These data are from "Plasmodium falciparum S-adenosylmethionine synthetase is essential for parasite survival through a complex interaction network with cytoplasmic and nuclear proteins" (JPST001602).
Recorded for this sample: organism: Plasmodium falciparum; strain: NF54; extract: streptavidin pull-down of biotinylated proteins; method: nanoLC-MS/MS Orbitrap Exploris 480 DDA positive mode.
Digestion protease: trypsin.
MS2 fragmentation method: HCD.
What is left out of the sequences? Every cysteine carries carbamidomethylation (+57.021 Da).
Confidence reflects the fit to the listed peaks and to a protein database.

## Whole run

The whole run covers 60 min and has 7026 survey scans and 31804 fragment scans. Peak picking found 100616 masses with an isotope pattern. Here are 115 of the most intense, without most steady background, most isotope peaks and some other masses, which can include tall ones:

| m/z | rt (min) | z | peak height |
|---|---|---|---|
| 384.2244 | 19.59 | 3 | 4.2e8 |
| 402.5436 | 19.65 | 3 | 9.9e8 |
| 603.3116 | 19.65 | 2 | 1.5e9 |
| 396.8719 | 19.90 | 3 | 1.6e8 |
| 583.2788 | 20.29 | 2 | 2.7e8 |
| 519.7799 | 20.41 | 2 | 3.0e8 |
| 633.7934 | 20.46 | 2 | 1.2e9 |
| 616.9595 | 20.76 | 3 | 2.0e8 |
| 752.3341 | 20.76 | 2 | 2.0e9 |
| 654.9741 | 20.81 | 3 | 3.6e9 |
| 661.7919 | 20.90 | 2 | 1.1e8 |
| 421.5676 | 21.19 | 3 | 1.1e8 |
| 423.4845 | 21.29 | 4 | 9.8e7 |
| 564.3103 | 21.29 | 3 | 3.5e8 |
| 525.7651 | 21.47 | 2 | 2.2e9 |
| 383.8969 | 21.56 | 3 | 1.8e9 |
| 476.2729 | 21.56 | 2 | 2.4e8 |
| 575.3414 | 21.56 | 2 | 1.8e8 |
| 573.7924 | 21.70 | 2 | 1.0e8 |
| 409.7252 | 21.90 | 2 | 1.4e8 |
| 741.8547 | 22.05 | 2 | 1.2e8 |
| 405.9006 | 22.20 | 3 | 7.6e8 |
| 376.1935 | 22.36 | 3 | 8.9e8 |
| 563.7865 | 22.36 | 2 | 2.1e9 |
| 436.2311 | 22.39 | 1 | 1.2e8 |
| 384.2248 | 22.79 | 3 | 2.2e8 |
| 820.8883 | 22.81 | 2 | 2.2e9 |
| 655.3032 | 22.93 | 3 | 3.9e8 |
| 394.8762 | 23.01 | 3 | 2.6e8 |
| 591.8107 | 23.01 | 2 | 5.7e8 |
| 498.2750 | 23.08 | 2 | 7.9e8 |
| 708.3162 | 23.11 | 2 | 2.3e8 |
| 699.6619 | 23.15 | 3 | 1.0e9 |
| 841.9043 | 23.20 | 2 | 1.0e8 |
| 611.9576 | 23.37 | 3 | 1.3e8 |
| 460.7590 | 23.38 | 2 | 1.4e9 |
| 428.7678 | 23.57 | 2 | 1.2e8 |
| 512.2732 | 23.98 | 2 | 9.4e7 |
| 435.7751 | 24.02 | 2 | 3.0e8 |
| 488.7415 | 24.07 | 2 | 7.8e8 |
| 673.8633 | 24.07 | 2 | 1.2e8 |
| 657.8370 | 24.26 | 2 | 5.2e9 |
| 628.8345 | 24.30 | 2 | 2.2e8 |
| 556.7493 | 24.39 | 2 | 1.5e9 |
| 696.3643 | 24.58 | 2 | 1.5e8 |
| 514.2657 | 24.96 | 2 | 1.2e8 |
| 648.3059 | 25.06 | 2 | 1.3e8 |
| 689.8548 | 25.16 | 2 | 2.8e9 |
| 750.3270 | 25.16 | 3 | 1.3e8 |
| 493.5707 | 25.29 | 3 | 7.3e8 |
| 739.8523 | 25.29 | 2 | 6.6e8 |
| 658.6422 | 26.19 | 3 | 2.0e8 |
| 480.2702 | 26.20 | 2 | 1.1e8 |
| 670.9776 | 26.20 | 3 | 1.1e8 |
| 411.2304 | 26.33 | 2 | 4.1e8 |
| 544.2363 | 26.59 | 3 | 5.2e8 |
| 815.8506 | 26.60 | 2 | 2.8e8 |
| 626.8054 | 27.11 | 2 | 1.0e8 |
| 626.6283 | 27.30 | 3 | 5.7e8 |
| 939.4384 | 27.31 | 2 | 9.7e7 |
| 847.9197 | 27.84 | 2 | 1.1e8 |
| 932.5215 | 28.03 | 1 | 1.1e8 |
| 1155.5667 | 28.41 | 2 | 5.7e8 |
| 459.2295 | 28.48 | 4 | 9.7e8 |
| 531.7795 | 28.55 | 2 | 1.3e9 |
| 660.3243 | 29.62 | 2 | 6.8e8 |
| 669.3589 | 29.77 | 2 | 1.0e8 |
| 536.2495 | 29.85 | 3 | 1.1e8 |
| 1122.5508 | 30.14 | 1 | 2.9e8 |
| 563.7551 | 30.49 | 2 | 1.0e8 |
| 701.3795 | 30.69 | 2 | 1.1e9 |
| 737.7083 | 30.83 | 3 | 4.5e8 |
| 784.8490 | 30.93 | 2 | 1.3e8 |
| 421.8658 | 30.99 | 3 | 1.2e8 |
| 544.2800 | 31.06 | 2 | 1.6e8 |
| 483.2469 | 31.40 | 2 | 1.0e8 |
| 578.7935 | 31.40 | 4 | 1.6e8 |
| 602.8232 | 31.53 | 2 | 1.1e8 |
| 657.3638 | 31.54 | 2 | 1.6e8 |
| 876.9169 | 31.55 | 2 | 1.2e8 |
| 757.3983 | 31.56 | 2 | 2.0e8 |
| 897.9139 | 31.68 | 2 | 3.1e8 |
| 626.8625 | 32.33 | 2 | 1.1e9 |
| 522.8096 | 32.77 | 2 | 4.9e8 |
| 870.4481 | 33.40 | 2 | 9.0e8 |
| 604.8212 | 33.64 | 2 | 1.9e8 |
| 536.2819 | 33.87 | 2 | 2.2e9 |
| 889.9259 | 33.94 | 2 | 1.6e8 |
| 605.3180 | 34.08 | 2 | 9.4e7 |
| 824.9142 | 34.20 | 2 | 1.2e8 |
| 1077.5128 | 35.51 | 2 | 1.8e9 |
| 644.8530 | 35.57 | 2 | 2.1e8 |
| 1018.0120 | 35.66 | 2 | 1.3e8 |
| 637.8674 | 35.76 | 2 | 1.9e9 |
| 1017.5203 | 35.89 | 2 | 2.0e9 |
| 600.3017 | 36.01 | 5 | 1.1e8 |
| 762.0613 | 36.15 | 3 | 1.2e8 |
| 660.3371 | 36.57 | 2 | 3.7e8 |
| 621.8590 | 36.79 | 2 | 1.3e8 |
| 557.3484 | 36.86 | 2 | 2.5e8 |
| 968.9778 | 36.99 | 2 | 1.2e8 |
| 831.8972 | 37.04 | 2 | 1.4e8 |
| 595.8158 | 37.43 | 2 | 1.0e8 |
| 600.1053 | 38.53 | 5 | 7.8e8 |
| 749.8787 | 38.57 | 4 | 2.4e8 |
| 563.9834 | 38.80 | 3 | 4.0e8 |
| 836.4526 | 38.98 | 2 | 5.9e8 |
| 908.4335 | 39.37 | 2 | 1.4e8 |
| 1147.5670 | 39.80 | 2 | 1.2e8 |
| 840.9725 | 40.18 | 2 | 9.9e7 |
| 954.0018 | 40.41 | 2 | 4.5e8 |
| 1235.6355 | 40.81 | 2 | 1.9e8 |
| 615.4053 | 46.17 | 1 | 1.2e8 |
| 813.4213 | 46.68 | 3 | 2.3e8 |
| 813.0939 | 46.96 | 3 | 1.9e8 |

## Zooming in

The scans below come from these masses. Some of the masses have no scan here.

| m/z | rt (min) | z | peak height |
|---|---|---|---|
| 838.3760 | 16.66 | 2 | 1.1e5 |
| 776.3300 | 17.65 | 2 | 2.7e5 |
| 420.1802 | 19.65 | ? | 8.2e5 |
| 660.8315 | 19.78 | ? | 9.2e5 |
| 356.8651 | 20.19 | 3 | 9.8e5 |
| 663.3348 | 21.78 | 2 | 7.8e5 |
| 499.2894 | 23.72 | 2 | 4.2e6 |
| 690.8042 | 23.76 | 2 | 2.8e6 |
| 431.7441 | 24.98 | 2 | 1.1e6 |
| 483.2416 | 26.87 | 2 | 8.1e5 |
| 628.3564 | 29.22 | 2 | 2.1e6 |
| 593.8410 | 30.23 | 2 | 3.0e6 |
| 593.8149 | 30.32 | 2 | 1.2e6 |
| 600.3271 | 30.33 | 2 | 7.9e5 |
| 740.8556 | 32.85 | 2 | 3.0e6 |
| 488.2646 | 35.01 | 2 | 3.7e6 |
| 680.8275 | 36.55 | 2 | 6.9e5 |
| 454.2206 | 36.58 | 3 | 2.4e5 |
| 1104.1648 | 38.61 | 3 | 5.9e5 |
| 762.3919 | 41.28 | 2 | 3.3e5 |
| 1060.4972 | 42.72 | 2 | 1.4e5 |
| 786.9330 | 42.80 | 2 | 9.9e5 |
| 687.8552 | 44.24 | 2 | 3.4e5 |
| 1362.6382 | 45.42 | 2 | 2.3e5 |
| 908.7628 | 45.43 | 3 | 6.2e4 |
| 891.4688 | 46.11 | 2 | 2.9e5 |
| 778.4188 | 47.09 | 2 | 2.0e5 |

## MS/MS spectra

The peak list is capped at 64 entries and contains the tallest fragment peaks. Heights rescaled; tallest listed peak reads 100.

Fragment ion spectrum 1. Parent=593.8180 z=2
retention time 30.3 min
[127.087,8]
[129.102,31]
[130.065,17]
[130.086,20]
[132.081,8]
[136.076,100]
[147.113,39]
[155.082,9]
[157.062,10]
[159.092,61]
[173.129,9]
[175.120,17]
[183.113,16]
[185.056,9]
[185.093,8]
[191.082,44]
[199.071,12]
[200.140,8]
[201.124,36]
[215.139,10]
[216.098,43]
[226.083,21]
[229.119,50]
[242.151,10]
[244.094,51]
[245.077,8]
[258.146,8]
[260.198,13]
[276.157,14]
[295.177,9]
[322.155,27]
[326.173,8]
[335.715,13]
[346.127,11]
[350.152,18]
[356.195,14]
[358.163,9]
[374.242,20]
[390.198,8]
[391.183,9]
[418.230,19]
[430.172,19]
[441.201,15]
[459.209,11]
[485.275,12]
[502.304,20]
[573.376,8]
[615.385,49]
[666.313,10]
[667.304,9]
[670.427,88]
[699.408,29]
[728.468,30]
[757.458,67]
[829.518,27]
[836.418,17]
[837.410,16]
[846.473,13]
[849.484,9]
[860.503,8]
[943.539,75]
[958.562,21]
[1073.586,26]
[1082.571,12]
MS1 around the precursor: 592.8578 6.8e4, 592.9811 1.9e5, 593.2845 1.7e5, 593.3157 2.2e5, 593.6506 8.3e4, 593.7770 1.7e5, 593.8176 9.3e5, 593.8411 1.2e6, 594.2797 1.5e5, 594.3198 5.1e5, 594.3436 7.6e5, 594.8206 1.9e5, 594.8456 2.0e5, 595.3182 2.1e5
Assignments: 670.427 (y(6)) | 943.539 (y(8)) | 757.458 (y(7)) | 159.092 (W immonium) | 244.094 (b(2)) | 216.098 (a(2)) | 226.083 (b(2)-H2O) | 430.172 (b(3)) | 175.120 (y(1)) | 335.715 (y(6)^2) | 573.376 (y(5))
Hits: {"NEWSPALTIR": "99%"}
Probably mixed in: LDETILQNIK [z=2] - 147.113 (y(1)) | 229.119 (b(2)) | 260.198 (y(2)) | 358.163 (b(3)) | 374.242 (y(3)) | 459.209 (b(4)) | 615.385 (y(5)) | 728.468 (y(6)) | 829.518 (y(7)) | 958.562 (y(8)) | 1073.586 (y(9))

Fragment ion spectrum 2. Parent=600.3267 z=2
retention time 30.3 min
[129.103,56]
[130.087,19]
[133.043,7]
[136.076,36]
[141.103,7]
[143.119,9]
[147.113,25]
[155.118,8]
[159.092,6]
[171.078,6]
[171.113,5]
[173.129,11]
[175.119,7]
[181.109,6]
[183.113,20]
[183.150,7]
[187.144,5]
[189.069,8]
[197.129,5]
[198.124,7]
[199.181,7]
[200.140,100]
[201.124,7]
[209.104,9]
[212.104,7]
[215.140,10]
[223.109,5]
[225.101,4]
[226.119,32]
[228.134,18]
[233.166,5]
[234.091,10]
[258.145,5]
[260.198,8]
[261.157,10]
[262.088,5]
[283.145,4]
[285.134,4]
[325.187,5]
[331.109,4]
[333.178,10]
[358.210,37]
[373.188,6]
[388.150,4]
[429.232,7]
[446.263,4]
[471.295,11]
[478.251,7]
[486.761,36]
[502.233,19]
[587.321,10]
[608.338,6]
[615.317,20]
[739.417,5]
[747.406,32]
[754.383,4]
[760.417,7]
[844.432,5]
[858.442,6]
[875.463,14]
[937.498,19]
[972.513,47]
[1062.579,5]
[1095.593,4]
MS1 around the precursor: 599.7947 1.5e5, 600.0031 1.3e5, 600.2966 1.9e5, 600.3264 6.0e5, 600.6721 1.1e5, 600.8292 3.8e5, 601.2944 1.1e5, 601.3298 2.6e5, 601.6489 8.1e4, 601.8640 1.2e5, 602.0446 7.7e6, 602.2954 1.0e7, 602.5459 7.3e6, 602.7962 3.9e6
Assignments: 200.140 (a(2)) | 129.103 (y(1)-H2O) | 972.513 (y(8)) | 358.210 (y(3)) | 486.761 (y(8)^2) | 747.406 (y(6)) | 226.119 (int PQ) | 147.113 (y(1)) | 615.317 (int PQFEL) | 130.087 (y(1)-NH3) | 502.233 (int PQFE) | 228.134 (b(2)) | 875.463 (y(7)) | 471.295 (y(4)) | 261.157 (y(2)) | 212.104 (int PN) | 478.251 (y(8)-NH3^2) | 198.124 (int PQ-CO) | 429.232 (y(7)-H2O^2) | 373.188 (int PQF) | 858.442 (y(7)-NH3) | 325.187 (b(3))
Hits: {"NLPQFELPNK": "99%"}

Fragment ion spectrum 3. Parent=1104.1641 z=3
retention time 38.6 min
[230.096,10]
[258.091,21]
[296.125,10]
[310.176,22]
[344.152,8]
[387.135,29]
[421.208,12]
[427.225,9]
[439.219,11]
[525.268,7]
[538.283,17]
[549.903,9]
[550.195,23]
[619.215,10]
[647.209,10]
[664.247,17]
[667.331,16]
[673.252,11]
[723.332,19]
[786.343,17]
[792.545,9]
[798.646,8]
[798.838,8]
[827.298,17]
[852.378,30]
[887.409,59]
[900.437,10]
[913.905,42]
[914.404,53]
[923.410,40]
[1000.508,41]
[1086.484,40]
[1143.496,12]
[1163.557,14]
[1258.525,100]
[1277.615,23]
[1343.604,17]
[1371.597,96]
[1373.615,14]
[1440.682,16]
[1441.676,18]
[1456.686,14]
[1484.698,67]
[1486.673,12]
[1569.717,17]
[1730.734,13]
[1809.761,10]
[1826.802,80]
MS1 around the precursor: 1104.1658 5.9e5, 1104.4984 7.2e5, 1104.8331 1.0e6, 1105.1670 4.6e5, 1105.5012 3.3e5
Assignments: 1258.525 (b(11)) | 1371.597 (b(12)) | 1826.802 (y(14)) | 1484.698 (b(13)) | 887.409 (y(7)) | 914.404 (y(14)^2+i) | 913.905 (y(14)^2) | 1000.508 (y(8)) | 923.410 (b(8)) | 1086.484 (b(9)) | 852.378 (b(7)) | 387.135 (int PCE) | 1277.615 (y(10)) | 550.195 (int PCEY) | 310.176 (y(2)) | 258.091 (int PC) | 723.332 (b(6)) | 1441.676 (y(11)+i) | 1569.717 (y(12)) | 538.283 (y(4)) | 667.331 (y(5)) | 1440.682 (y(11)) | 1163.557 (y(9)) | 1143.496 (b(10)) | 421.208 (y(3)-H2O) | 439.219 (y(3)) | 230.096 (int PC-CO) | 1809.761 (y(14)-NH3)
Hits: {"DDIEIHEAYGDLIPCEYNYLGYEVEYK": "99%"}

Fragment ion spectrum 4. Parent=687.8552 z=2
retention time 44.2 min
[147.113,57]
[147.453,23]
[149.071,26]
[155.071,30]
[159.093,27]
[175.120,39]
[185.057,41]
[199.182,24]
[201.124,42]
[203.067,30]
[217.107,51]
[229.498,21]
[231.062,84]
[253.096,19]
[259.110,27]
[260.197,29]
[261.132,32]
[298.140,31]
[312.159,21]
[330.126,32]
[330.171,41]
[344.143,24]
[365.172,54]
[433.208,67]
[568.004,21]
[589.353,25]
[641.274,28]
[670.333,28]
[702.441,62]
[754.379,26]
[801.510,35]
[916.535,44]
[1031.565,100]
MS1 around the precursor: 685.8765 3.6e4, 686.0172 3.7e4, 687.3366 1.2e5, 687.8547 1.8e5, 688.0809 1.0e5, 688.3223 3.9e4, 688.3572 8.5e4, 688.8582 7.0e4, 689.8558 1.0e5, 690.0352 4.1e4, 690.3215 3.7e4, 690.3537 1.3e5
Assignments: 1031.565 (y(9)) | 231.062 (b(2)) | 702.441 (y(6)) | 147.113 (y(1)) | 916.535 (y(8)) | 801.510 (y(7)) | 203.067 (a(2)) | 260.197 (y(2)) | 589.353 (y(5)) | 344.143 (b(3))
Hits: {"DDIDDVLSEIIK": "99%"}

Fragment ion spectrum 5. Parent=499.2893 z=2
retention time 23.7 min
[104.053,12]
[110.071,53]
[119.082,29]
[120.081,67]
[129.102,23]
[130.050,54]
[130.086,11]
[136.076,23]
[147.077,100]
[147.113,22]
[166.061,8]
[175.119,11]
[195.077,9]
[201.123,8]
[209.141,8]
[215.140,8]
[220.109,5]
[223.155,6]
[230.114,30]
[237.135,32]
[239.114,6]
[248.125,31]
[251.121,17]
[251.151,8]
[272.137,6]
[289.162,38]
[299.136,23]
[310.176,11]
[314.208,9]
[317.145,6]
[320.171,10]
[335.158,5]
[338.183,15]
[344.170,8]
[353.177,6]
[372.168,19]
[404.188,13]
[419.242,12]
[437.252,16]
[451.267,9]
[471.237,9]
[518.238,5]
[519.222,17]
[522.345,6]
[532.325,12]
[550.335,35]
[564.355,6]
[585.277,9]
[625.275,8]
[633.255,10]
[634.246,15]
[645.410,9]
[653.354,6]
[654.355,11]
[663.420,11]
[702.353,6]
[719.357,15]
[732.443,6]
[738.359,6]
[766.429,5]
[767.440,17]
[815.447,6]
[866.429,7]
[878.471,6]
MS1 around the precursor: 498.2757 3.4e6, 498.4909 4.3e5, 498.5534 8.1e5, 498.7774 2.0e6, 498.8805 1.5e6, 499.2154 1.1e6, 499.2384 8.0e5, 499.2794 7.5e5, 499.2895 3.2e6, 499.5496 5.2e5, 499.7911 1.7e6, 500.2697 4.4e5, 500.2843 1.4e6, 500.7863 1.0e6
Assignments: 147.077 (y(1)) | 130.050 (y(1)-NH3) | 110.071 (H immonium) | 550.335 (b(5)) | 237.135 (b(2)) | 248.125 (y(2)) | 230.114 (y(2)-H2O) | 437.252 (b(4)) | 338.183 (b(3)) | 419.242 (b(4)-H2O) | 532.325 (b(5)-H2O) | 663.420 (b(6)) | 320.171 (b(3)-H2O) | 314.208 (int TVL) | 451.267 (int HTVL) | 645.410 (b(6)-H2O) | 201.123 (int TV) | 209.141 (a(2)) | 732.443 (b(7)-H2O) | 317.145 (y(3)-H2O) | 239.114 (int HT) | 335.158 (y(3))
Hits: {"VHTVLISTQ": "99%"}

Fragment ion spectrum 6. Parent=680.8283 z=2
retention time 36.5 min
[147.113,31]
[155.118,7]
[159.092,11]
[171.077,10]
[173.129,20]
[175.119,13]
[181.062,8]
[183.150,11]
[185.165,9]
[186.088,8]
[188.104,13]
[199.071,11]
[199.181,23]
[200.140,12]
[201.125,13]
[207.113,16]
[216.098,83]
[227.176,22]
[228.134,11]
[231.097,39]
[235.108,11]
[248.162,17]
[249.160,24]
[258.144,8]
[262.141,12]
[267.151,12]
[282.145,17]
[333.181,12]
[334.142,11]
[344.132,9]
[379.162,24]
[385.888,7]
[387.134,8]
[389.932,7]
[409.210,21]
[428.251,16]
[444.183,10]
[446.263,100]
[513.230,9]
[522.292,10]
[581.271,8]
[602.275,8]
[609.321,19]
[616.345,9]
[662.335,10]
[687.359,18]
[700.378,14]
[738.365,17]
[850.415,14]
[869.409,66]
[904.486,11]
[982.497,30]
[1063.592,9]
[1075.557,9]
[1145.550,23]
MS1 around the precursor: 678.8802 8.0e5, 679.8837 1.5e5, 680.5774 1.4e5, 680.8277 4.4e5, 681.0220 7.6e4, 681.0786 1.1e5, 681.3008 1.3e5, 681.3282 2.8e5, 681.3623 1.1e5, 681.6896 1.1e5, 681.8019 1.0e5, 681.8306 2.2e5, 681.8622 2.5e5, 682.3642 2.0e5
Assignments: 216.098 (b(2)) | 869.409 (y(7)) | 147.113 (y(1)) | 982.497 (y(8)) | 379.162 (b(3)) | 1145.550 (y(9)) | 409.210 (y(3)) | 609.321 (y(5)) | 738.365 (y(6)) | 188.104 (a(2)) | 262.141 (y(2)) | 199.071 (b(2)-NH3) | 522.292 (y(4))
Hits: {"TNYIMESLFDK": "99%"}

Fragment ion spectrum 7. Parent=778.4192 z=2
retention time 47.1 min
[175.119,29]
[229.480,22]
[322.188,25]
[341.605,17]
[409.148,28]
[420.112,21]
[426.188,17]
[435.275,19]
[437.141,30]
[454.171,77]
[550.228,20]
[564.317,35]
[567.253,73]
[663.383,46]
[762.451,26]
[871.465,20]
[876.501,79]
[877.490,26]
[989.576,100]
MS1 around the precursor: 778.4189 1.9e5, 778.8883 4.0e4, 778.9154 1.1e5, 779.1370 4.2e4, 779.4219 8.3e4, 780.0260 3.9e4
Assignments: 989.576 (y(8)) | 876.501 (y(7)) | 454.171 (b(4)) | 567.253 (b(5)) | 663.383 (y(5)) | 564.317 (y(4)) | 437.141 (b(4)-NH3) | 175.119 (y(1)) | 762.451 (y(6)) | 322.188 (y(2)) | 550.228 (b(5)-NH3) | 435.275 (y(3))
Hits: {"[-17.0265]-QNNNLLNVVEIFR": "99%"}

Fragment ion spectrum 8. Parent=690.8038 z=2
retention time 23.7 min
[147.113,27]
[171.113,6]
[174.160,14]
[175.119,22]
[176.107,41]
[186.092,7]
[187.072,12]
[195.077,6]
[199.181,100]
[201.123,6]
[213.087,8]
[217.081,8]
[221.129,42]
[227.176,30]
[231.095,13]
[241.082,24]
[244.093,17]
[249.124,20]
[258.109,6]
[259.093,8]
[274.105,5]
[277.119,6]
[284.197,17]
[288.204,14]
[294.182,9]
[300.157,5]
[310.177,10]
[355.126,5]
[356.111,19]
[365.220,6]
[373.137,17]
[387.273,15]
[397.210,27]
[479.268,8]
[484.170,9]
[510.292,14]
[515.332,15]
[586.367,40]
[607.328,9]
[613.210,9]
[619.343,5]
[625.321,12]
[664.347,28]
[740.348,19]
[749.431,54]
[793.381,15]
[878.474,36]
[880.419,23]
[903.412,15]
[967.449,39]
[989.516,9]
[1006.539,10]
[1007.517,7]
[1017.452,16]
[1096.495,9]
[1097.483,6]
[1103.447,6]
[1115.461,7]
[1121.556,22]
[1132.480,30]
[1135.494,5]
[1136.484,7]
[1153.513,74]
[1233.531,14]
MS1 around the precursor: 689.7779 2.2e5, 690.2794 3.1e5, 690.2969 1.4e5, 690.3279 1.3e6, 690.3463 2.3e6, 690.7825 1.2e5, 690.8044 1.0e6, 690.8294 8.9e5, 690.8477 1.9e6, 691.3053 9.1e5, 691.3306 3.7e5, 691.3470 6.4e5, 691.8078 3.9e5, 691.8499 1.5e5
Assignments: 221.129 (a(2)) | 1132.480 (y(9)) | 397.210 (y(3)) | 147.113 (y(1)) | 249.124 (b(2)) | 740.348 (y(6)) | 1017.452 (y(8)) | 903.412 (y(7)) | 510.292 (y(4)) | 1233.531 (y(10)) | 625.321 (y(5)) | 310.177 (y(2)) | 1115.461 (y(9)-NH3)
Hits: {"FTDNYDDISYK": "99%"}
Probably mixed in: EEDQEYAQVLR [z=2] - 175.119 (y(1)) | 259.093 (b(2)) | 288.204 (y(2)) | 387.273 (y(3)) | 515.332 (y(4)) | 586.367 (y(5)) | 749.431 (y(6)) | 878.474 (y(7)) | 1006.539 (y(8)) | 1121.556 (y(9))

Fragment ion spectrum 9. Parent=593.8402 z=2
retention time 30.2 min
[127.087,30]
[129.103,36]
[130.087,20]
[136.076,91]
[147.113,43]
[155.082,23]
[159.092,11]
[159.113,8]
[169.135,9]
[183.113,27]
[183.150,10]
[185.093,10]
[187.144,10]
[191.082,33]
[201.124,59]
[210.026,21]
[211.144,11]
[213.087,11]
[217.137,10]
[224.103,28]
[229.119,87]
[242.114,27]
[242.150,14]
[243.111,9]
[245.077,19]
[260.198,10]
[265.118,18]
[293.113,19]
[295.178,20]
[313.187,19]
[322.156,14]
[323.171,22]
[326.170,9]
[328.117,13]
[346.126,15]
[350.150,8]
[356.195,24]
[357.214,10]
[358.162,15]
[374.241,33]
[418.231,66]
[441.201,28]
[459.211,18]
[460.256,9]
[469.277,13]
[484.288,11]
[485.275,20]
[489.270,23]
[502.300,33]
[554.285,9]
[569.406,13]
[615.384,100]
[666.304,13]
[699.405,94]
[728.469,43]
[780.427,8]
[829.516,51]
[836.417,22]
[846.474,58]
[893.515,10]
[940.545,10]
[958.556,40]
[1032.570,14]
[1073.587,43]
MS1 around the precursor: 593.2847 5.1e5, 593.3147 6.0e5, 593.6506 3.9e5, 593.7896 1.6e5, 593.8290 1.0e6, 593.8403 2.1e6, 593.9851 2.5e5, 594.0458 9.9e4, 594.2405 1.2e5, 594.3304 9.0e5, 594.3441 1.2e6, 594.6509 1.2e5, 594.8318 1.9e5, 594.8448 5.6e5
Assignments: 615.384 (y(5)) | 229.119 (b(2)) | 201.124 (a(2)) | 829.516 (y(7)) | 728.469 (y(6)) | 147.113 (y(1)) | 1073.587 (y(9)) | 958.556 (y(8)) | 129.103 (y(1)-H2O) | 374.241 (y(3)) | 502.300 (y(4)) | 441.201 (b(4)-H2O) | 356.195 (int LQN) | 485.275 (y(4)-NH3) | 130.087 (y(1)-NH3) | 245.077 (int DE) | 459.211 (b(4)) | 358.162 (b(3)) | 346.126 (int DET) | 242.150 (int LQ) | 469.277 (int ILQN) | 328.117 (int DET-H2O) | 484.288 (y(4)-H2O) | 260.198 (y(2)) | 940.545 (y(8)-H2O) | 357.214 (y(3)-NH3) | 243.111 (int QN) | 554.285 (b(5)-H2O)
Hits: {"LDETILQNIK": "99%"}
Probably mixed in: GPSVFPLAPSSK [z=2] - 155.082 (b(2)) | 242.114 (b(3)) | 418.231 (y(4)) | 489.270 (y(5)) | 699.405 (y(7)) | 846.474 (y(8)) | 1032.570 (y(10))

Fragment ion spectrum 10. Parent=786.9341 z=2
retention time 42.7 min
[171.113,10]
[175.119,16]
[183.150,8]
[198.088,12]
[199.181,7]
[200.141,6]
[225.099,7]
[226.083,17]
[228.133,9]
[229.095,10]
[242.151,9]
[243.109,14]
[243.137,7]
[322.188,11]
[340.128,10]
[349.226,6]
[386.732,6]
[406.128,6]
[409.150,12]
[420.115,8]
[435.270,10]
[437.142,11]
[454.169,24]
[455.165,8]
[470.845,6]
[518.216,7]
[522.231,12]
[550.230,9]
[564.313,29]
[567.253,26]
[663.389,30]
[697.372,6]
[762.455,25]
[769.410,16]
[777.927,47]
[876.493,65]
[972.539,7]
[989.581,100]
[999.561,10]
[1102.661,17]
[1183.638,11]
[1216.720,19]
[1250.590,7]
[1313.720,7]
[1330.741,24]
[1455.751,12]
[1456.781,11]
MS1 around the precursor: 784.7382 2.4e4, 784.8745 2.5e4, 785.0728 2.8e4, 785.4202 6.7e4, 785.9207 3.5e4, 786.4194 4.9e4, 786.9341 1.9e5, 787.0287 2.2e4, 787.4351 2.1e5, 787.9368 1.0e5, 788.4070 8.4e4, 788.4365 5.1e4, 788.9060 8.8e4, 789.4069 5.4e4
Compared with scan 7, this peptide measures about 17.03 Da heavier. The peaks in common include scan 7's y(1), y(2), y(3), y(4), y(5), y(6), y(7) and y(8).
Assignments: 989.581 (y(8)) | 876.493 (y(7)) | 777.927 (precursor-H2O^2) | 663.389 (y(5)) | 564.313 (y(4)) | 567.253 (b(5)-NH3) | 762.455 (y(6)) | 454.169 (b(4)-NH3) | 1330.741 (y(11)) | 1216.720 (y(10)) | 1102.661 (y(9)) | 226.083 (b(2)-NH3) | 175.119 (y(1)) | 243.109 (b(2)) | 322.188 (y(2)) | 340.128 (b(3)-NH3) | 435.270 (y(3)) | 229.095 (int NN) | 228.133 (int NL) | 972.539 (y(8)-NH3) | 225.099 (b(2)-H2O) | 1313.720 (y(11)-NH3) | 697.372 (b(6)) | 200.141 (int NL-CO)
Hits: {"QNNNLLNVVEIFR": "99%"}

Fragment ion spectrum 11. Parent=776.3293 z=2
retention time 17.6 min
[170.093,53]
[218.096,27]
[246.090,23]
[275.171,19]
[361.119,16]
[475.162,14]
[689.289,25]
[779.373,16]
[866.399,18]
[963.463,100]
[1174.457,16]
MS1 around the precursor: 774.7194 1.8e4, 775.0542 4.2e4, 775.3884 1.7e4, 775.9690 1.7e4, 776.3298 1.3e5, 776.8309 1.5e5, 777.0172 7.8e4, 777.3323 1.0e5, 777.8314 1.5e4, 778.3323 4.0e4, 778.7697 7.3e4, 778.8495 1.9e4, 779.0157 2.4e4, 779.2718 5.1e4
Assignments: 963.463 (y(8)) | 218.096 (a(2)) | 689.289 (int PSNQFD) | 246.090 (b(2)) | 275.171 (y(2)) | 866.399 (y(7)) | 779.373 (y(6)) | 361.119 (b(3)) | 475.162 (b(4))
Hits: {"NMDNNPSNQFDQK": "99%"}

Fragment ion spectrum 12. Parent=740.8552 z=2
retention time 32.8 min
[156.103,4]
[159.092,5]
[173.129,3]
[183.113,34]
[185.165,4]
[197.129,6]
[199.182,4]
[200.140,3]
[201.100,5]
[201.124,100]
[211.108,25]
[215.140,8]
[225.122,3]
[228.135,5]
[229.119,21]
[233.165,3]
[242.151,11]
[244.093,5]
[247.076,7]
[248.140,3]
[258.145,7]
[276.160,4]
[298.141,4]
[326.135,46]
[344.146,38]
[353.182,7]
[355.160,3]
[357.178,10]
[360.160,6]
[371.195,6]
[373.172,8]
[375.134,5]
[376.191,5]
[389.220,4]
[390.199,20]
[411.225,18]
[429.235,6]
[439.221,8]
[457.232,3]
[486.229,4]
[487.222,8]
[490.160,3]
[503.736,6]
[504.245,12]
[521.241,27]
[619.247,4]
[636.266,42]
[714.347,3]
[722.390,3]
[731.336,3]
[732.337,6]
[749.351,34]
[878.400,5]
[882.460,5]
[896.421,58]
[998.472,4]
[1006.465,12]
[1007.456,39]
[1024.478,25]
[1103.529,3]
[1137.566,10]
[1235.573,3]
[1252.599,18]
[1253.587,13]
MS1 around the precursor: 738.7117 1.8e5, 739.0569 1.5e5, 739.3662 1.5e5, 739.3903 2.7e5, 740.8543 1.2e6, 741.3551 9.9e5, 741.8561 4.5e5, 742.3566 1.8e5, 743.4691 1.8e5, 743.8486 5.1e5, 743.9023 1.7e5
Assignments: 201.124 (a(2)) | 896.421 (y(7)) | 326.135 (b(3)-H2O) | 636.266 (y(5)) | 1007.456 (y(8)-NH3) | 344.146 (b(3)) | 749.351 (y(6)) | 521.241 (y(4)) | 1024.478 (y(8)) | 211.108 (b(2)-H2O) | 229.119 (b(2)) | 390.199 (y(3)) | 1252.599 (y(10)) | 504.245 (int DIQF) | 1006.465 (y(8)-H2O) | 242.151 (int IQ) | 357.178 (int DIQ) | 1137.566 (y(9)) | 373.172 (y(3)-NH3) | 439.221 (b(4)-H2O) | 247.076 (int DM) | 258.145 (y(2)-H2O) | 732.337 (precursor-NH3^2) | 503.736 (y(8)-H2O^2) | 360.160 (int IDM) | 429.235 (a(4)) | 244.093 (int NE) | 375.134 (int MNE) | 878.400 (y(7)-H2O) | 619.247 (y(5)-NH3) | 276.160 (y(2)) | 389.220 (int IQF) | 490.160 (int DMNE) | 1235.573 (y(10)-NH3) | 457.232 (b(4)) | 714.347 (b(6)-H2O) | 731.336 (y(6)-H2O)
Hits: {"EVDIQFIDMNEK": "99%"}

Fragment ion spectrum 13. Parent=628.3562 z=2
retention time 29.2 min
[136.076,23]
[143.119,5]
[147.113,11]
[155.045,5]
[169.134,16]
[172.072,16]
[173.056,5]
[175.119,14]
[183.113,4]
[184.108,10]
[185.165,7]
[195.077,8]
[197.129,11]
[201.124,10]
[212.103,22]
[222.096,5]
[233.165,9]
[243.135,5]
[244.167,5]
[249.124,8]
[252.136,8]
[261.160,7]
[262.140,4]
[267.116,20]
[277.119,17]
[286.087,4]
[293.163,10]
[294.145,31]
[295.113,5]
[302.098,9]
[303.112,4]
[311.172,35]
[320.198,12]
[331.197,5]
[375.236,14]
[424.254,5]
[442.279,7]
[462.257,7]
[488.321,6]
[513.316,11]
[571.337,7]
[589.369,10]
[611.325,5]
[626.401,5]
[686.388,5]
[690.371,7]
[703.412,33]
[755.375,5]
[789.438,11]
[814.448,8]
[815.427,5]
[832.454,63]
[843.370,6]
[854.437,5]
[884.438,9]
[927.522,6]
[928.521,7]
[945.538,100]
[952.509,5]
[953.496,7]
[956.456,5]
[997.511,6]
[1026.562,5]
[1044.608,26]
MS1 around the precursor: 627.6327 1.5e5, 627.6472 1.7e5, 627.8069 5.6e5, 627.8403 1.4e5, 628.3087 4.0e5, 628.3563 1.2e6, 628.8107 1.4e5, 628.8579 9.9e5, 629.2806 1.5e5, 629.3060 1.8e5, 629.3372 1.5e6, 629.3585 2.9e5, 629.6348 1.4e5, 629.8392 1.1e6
Assignments: 945.538 (y(8)) | 832.454 (y(7)) | 311.172 (b(3)) | 703.412 (y(6)) | 294.145 (b(3)-NH3) | 1044.608 (y(9)) | 212.103 (b(2)) | 169.134 (int PV-CO) | 175.119 (y(1)) | 375.236 (y(3)) | 197.129 (int PV) | 589.369 (y(5)) | 184.108 (a(2)) | 201.124 (int IS) | 293.163 (b(3)-H2O) | 814.448 (y(7)-H2O) | 195.077 (b(2)-NH3) | 571.337 (y(10)^2) | 928.521 (y(8)-NH3) | 488.321 (y(4)) | 927.522 (y(8)-H2O) | 815.427 (y(7)-NH3) | 424.254 (b(4)) | 686.388 (y(6)-NH3) | 243.135 (int LE) | 183.113 (int IS-H2O)
Hits: {"NPVLENTISLR": "99%"}

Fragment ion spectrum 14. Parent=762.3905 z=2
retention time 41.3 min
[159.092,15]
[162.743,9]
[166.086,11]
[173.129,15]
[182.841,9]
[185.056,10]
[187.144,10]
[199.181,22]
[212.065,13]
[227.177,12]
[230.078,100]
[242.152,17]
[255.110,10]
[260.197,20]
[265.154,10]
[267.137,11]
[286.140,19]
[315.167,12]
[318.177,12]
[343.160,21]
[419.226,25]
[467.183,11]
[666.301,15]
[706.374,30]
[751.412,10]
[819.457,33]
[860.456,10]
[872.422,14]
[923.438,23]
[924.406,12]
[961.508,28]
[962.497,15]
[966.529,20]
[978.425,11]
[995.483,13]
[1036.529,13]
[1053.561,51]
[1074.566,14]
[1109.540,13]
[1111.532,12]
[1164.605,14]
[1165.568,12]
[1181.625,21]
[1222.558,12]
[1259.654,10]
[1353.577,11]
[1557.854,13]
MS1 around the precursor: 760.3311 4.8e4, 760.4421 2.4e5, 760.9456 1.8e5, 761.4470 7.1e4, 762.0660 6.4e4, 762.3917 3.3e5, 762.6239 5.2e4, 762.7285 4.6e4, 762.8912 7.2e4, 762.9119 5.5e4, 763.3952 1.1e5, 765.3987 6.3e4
Assignments: 230.078 (b(2)) | 1053.561 (y(10)) | 819.457 (y(8)) | 706.374 (y(7)) | 419.226 (y(4)) | 1181.625 (y(11)) | 343.160 (b(3)) | 966.529 (y(9)) | 242.152 (int LQ) | 1164.605 (y(11)-NH3) | 1036.529 (y(10)-NH3) | 212.065 (b(2)-H2O) | 318.177 (y(3)) | 315.167 (a(3))
Hits: {"DNLQSFLSSLTGNK": "99%"}

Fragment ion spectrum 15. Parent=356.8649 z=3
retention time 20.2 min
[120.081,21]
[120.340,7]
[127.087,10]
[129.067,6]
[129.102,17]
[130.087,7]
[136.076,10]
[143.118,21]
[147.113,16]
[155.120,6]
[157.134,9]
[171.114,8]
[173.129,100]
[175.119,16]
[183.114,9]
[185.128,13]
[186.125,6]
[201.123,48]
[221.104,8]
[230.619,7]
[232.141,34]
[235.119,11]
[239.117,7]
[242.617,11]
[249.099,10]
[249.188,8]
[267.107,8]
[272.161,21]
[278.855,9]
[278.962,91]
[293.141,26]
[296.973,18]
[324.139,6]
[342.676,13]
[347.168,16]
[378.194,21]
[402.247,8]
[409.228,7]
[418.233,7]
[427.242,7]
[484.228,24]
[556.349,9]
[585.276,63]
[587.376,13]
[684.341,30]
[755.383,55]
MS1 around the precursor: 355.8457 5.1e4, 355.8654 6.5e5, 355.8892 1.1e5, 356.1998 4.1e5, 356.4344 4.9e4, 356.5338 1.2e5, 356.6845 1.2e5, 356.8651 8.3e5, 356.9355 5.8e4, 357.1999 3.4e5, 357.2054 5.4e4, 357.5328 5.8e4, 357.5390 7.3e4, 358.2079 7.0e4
Assignments: 173.129 (a(2)) | 585.276 (y(5)) | 755.383 (y(7)) | 201.123 (b(2)) | 232.141 (y(2)) | 684.341 (y(6)) | 293.141 (y(5)^2) | 484.228 (y(4)) | 272.161 (int SIA) | 378.194 (y(7)^2) | 143.118 (int AV-CO) | 347.168 (y(3)) | 175.119 (y(1)) | 185.128 (int IA) | 342.676 (y(6)^2) | 242.617 (y(4)^2) | 183.114 (b(2)-H2O) | 157.134 (int IA-CO) | 171.114 (int AV) | 221.104 (int TH-H2O) | 239.117 (int TH)
Hits: {"LSIAVTHDGR": "99%"}

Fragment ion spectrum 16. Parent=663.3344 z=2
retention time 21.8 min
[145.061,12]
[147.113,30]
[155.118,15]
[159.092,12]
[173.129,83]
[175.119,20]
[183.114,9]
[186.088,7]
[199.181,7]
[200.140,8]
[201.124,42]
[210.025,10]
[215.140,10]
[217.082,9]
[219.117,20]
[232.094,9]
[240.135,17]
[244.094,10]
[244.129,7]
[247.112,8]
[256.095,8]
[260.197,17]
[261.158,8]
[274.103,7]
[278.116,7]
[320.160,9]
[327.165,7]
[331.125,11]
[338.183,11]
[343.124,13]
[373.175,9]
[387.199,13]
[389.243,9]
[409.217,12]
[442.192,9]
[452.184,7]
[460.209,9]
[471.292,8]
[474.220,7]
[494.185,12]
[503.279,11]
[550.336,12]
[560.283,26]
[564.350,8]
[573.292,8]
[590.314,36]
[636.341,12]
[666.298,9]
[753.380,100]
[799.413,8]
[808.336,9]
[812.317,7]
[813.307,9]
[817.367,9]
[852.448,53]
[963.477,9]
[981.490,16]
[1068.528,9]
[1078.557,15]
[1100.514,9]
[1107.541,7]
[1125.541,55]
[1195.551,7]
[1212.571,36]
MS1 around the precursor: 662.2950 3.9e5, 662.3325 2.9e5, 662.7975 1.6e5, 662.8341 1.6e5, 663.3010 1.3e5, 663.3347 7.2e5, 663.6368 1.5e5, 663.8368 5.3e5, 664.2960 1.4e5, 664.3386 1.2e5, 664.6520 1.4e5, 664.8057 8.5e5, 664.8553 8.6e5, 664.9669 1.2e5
Assignments: 753.380 (y(6)) | 173.129 (a(2)) | 1125.541 (y(10)) | 852.448 (y(7)) | 201.124 (b(2)) | 590.314 (y(5)) | 1212.571 (y(11)) | 147.113 (y(1)) | 240.135 (b(3)-H2O) | 260.197 (y(2)) | 981.490 (y(8)) | 145.061 (int SG) | 503.279 (y(4)) | 331.125 (int SNE) | 244.094 (int NE) | 183.114 (b(2)-H2O) | 1068.528 (y(9)) | 232.094 (int SGS) | 373.175 (int GSEV) | 217.082 (int SE) | 963.477 (y(8)-H2O) | 389.243 (y(3)) | 256.095 (int GSE-H2O) | 573.292 (b(6)) | 474.220 (b(5)) | 274.103 (int GSE) | 1195.551 (y(11)-NH3) | 1107.541 (y(10)-H2O) | 327.165 (b(4)-H2O)
Hits: {"LSGSEVYSNEIK": "99%"}

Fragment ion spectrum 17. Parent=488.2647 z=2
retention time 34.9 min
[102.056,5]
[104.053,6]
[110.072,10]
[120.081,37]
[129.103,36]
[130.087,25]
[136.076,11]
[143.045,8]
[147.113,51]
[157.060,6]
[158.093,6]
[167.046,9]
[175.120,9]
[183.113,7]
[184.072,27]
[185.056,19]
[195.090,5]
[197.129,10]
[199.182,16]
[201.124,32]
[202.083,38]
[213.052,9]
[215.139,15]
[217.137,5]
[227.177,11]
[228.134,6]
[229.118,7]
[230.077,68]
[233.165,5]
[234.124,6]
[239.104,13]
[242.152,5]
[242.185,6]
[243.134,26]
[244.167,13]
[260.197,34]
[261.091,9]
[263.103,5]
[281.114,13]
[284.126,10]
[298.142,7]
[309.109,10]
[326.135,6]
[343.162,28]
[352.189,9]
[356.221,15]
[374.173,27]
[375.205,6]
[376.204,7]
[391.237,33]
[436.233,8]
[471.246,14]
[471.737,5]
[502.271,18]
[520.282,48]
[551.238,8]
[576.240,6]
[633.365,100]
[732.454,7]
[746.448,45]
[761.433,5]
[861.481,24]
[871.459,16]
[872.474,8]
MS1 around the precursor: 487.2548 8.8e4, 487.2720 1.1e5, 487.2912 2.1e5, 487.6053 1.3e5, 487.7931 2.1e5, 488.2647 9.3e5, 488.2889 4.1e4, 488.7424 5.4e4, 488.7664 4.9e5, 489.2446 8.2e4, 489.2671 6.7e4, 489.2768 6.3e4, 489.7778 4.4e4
Assignments: 633.365 (y(5)) | 230.077 (b(2)) | 147.113 (y(1)) | 520.282 (y(4)) | 746.448 (y(6)) | 202.083 (a(2)) | 129.103 (y(1)-H2O) | 260.197 (y(2)) | 391.237 (y(3)) | 201.124 (int DL-CO) | 343.162 (b(3)) | 374.173 (int LEM) | 243.134 (int LE) | 130.087 (y(1)-NH3) | 861.481 (y(7)) | 502.271 (y(4)-H2O) | 199.182 (int LL-CO) | 356.221 (int LLE) | 215.139 (int LE-CO) | 471.246 (int DLLE) | 227.177 (int LL) | 261.091 (int EM) | 213.052 (b(2)-NH3) | 229.118 (int DL) | 242.185 (y(2)-H2O) | 326.135 (b(3)-NH3) | 104.053 (M immonium) | 102.056 (E immonium)
Hits: {"NDLLEMLK": "99%"}

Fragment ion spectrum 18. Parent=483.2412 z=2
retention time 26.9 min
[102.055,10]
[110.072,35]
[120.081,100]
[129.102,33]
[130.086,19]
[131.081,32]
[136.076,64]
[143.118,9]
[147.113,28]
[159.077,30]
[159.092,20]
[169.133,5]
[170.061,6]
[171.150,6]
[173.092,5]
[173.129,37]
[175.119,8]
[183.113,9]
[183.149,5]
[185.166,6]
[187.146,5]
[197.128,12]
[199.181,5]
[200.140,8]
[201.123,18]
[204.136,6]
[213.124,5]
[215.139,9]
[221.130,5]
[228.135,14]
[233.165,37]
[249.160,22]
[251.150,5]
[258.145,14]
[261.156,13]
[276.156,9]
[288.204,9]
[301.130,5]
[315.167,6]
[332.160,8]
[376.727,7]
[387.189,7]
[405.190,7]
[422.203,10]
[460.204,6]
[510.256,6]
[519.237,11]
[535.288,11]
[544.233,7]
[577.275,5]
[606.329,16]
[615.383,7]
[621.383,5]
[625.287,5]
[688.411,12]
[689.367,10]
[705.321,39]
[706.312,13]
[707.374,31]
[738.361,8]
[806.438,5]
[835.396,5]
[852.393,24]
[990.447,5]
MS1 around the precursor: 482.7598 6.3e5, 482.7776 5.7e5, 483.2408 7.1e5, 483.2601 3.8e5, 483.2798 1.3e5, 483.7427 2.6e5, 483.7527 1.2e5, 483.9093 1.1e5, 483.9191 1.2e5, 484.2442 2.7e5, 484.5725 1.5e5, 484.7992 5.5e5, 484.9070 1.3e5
Assignments: 120.081 (F immonium) | 705.321 (y(5)) | 233.165 (a(2)) | 129.102 (y(1)-H2O) | 147.113 (y(1)) | 852.393 (y(6)) | 159.092 (W immonium) | 130.086 (y(1)-NH3) | 258.145 (y(2)-H2O) | 261.156 (b(2)) | 519.237 (y(4)) | 102.055 (E immonium) | 276.156 (y(2)) | 387.189 (y(3)-H2O)
Hits: {"LFWNEEK": "85%"}

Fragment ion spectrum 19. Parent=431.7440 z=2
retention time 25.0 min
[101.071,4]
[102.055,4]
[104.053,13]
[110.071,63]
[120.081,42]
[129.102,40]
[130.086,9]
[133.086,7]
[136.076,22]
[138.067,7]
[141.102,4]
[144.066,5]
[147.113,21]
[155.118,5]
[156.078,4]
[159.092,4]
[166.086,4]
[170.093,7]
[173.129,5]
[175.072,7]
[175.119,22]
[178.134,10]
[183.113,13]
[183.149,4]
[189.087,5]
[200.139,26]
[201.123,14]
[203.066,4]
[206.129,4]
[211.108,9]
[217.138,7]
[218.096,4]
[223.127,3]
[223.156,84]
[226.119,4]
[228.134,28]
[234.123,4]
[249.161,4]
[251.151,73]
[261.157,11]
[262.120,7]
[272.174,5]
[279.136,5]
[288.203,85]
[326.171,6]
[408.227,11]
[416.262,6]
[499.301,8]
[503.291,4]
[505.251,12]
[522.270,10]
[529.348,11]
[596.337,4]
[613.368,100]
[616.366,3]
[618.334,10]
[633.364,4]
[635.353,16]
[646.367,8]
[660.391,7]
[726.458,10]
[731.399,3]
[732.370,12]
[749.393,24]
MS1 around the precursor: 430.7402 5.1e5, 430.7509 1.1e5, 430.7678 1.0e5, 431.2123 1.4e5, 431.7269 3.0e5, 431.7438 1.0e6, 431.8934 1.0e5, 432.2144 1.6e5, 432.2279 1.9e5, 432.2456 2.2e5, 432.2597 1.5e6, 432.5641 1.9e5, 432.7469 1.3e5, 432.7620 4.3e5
Assignments: 120.081 (F immonium) | 129.102 (y(1)-H2O) | 228.134 (b(2)) | 200.139 (a(2)) | 749.393 (y(6)) | 147.113 (y(1)) | 635.353 (y(5)) | 732.370 (y(6)-NH3) | 408.227 (y(3)) | 261.157 (y(2)) | 522.270 (y(4)) | 618.334 (y(5)-NH3) | 130.086 (y(1)-NH3) | 211.108 (b(2)-NH3)
Hits: {"INLNFNK": "99%"}

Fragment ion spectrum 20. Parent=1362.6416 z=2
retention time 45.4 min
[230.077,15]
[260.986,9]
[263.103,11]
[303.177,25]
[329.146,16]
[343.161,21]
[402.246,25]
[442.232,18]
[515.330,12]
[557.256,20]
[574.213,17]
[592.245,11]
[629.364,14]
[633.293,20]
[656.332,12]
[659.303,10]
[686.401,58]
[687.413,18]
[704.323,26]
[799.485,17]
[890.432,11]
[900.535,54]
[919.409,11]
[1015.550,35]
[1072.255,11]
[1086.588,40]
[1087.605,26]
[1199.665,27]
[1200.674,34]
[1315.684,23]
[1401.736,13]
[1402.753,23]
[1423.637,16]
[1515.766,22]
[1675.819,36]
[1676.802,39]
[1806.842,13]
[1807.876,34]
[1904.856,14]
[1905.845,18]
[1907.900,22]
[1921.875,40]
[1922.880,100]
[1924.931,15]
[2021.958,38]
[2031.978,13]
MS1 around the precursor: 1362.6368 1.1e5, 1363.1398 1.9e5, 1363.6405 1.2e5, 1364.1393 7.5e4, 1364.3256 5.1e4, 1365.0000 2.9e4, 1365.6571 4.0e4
Assignments: 686.401 (y(6)) | 900.535 (y(8)) | 1921.875 (y(17)) | 1086.588 (y(10)) | 1675.819 (y(15)) | 1015.550 (y(9)) | 1200.674 (y(11)+i) | 1199.665 (y(11)) | 704.323 (b(6)) | 303.177 (y(2)) | 402.246 (y(3)) | 1515.766 (y(14)) | 343.161 (int DNL) | 442.232 (int VDNL) | 1905.845 (y(17)-NH3+i) | 799.485 (y(7)) | 574.213 (b(5)-NH3) | 329.146 (int VDN) | 230.077 (int DN) | 629.364 (y(5)) | 1904.856 (y(17)-NH3) | 1806.842 (y(16)) | 1401.736 (y(13)) | 515.330 (y(4)) | 263.103 (b(2))
Hits: {"FDVDNLVDMCNSDLADTIGNLVQR": "99%"}

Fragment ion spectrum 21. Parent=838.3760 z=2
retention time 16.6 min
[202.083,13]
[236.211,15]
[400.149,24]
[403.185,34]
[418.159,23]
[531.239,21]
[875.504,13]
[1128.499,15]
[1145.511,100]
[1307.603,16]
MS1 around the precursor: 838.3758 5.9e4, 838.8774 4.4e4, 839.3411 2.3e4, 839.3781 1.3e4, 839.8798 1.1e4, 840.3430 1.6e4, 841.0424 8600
Assignments: 1145.511 (y(10)) | 400.149 (b(4)-H2O) | 418.159 (b(4)) | 531.239 (b(5)) | 1128.499 (y(10)-NH3) | 202.083 (int SN)
Hits: {"TDSNIPDSNENVENK": "60%"}

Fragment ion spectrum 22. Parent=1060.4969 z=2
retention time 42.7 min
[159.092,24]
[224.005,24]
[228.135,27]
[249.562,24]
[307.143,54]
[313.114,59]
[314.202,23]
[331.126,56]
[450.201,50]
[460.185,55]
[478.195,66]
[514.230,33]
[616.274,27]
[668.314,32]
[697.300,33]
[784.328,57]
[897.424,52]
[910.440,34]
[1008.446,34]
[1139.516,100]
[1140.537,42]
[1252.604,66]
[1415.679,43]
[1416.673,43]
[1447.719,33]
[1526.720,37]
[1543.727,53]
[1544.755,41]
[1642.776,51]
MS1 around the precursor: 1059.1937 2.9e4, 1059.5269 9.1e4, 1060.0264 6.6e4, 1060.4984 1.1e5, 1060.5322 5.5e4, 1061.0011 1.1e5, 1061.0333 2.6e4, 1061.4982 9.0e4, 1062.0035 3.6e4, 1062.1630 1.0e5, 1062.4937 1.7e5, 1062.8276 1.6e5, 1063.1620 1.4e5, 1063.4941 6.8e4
Assignments: 1139.516 (y(9)) | 1252.604 (y(10)) | 478.195 (b(4)) | 313.114 (b(3)-H2O) | 784.328 (y(6)) | 331.126 (b(3)) | 460.185 (b(4)-H2O) | 307.143 (y(2)) | 1543.727 (y(12)) | 897.424 (y(7)) | 1642.776 (y(13)) | 450.201 (a(4)) | 1416.673 (y(11)+i) | 1415.679 (y(11)) | 1526.720 (y(12)-NH3) | 1008.446 (y(8)-NH3) | 697.300 (y(5)) | 228.135 (int VQ)
Hits: {"ESNFVQYINQLSNEFCK": "99%"}

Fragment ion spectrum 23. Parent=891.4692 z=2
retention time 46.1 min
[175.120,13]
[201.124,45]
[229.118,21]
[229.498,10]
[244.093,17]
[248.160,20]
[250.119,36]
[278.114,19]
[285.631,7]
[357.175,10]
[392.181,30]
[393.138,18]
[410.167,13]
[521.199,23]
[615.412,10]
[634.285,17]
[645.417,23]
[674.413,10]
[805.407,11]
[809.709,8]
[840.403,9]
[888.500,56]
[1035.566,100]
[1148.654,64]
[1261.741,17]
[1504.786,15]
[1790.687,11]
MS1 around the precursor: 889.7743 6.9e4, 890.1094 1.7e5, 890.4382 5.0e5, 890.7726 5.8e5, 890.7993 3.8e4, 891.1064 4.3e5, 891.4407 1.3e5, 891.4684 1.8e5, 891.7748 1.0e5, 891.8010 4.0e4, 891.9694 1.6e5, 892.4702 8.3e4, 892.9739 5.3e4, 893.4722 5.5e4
Assignments: 1035.566 (y(9)) | 1148.654 (y(10)) | 888.500 (y(8)) | 201.124 (int DI-CO) | 250.119 (a(2)) | 645.417 (y(5)) | 521.199 (b(4)) | 229.118 (int DI) | 278.114 (b(2)) | 393.138 (b(3)) | 634.285 (b(5)) | 1261.741 (y(11)) | 244.093 (int DQ) | 175.120 (y(1)) | 357.175 (int DQL)
Hits: {"NYDQLIFGADIMLLR": "99%"}

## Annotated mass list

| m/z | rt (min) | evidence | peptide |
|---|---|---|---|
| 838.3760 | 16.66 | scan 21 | TDSNIPDSNENVENK (uncertain) |
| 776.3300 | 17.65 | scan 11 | NMDNNPSNQFDQK |
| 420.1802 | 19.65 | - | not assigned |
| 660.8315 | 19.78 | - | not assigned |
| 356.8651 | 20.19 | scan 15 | LSIAVTHDGR |
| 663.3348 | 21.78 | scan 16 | LSGSEVYSNEIK |
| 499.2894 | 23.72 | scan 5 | VHTVLISTQ |
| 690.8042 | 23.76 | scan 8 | FTDNYDDISYK |
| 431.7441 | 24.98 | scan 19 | INLNFNK |
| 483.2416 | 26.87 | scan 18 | LFWNEEK |
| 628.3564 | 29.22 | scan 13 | NPVLENTISLR |
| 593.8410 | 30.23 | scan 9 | LDETILQNIK |
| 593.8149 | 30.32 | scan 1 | NEWSPALTIR |
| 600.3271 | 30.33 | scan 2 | NLPQFELPNK |
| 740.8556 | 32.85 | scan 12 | EVDIQFIDMNEK |
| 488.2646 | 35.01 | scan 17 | NDLLEMLK |
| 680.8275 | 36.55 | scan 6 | TNYIMESLFDK |
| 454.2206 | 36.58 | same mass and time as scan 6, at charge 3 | TNYIMESLFDK |
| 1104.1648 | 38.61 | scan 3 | DDIEIHEAYGDLIPCEYNYLGYEVEYK |
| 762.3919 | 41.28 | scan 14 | DNLQSFLSSLTGNK |
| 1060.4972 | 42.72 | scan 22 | ESNFVQYINQLSNEFCK |
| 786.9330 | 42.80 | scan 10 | QNNNLLNVVEIFR |
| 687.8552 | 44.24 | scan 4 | DDIDDVLSEIIK |
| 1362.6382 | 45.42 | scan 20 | FDVDNLVDMCNSDLADTIGNLVQR |
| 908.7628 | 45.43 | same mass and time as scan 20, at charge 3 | FDVDNLVDMCNSDLADTIGNLVQR |
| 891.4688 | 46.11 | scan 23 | NYDQLIFGADIMLLR |
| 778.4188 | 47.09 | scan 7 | [-17.0265]-QNNNLLNVVEIFR |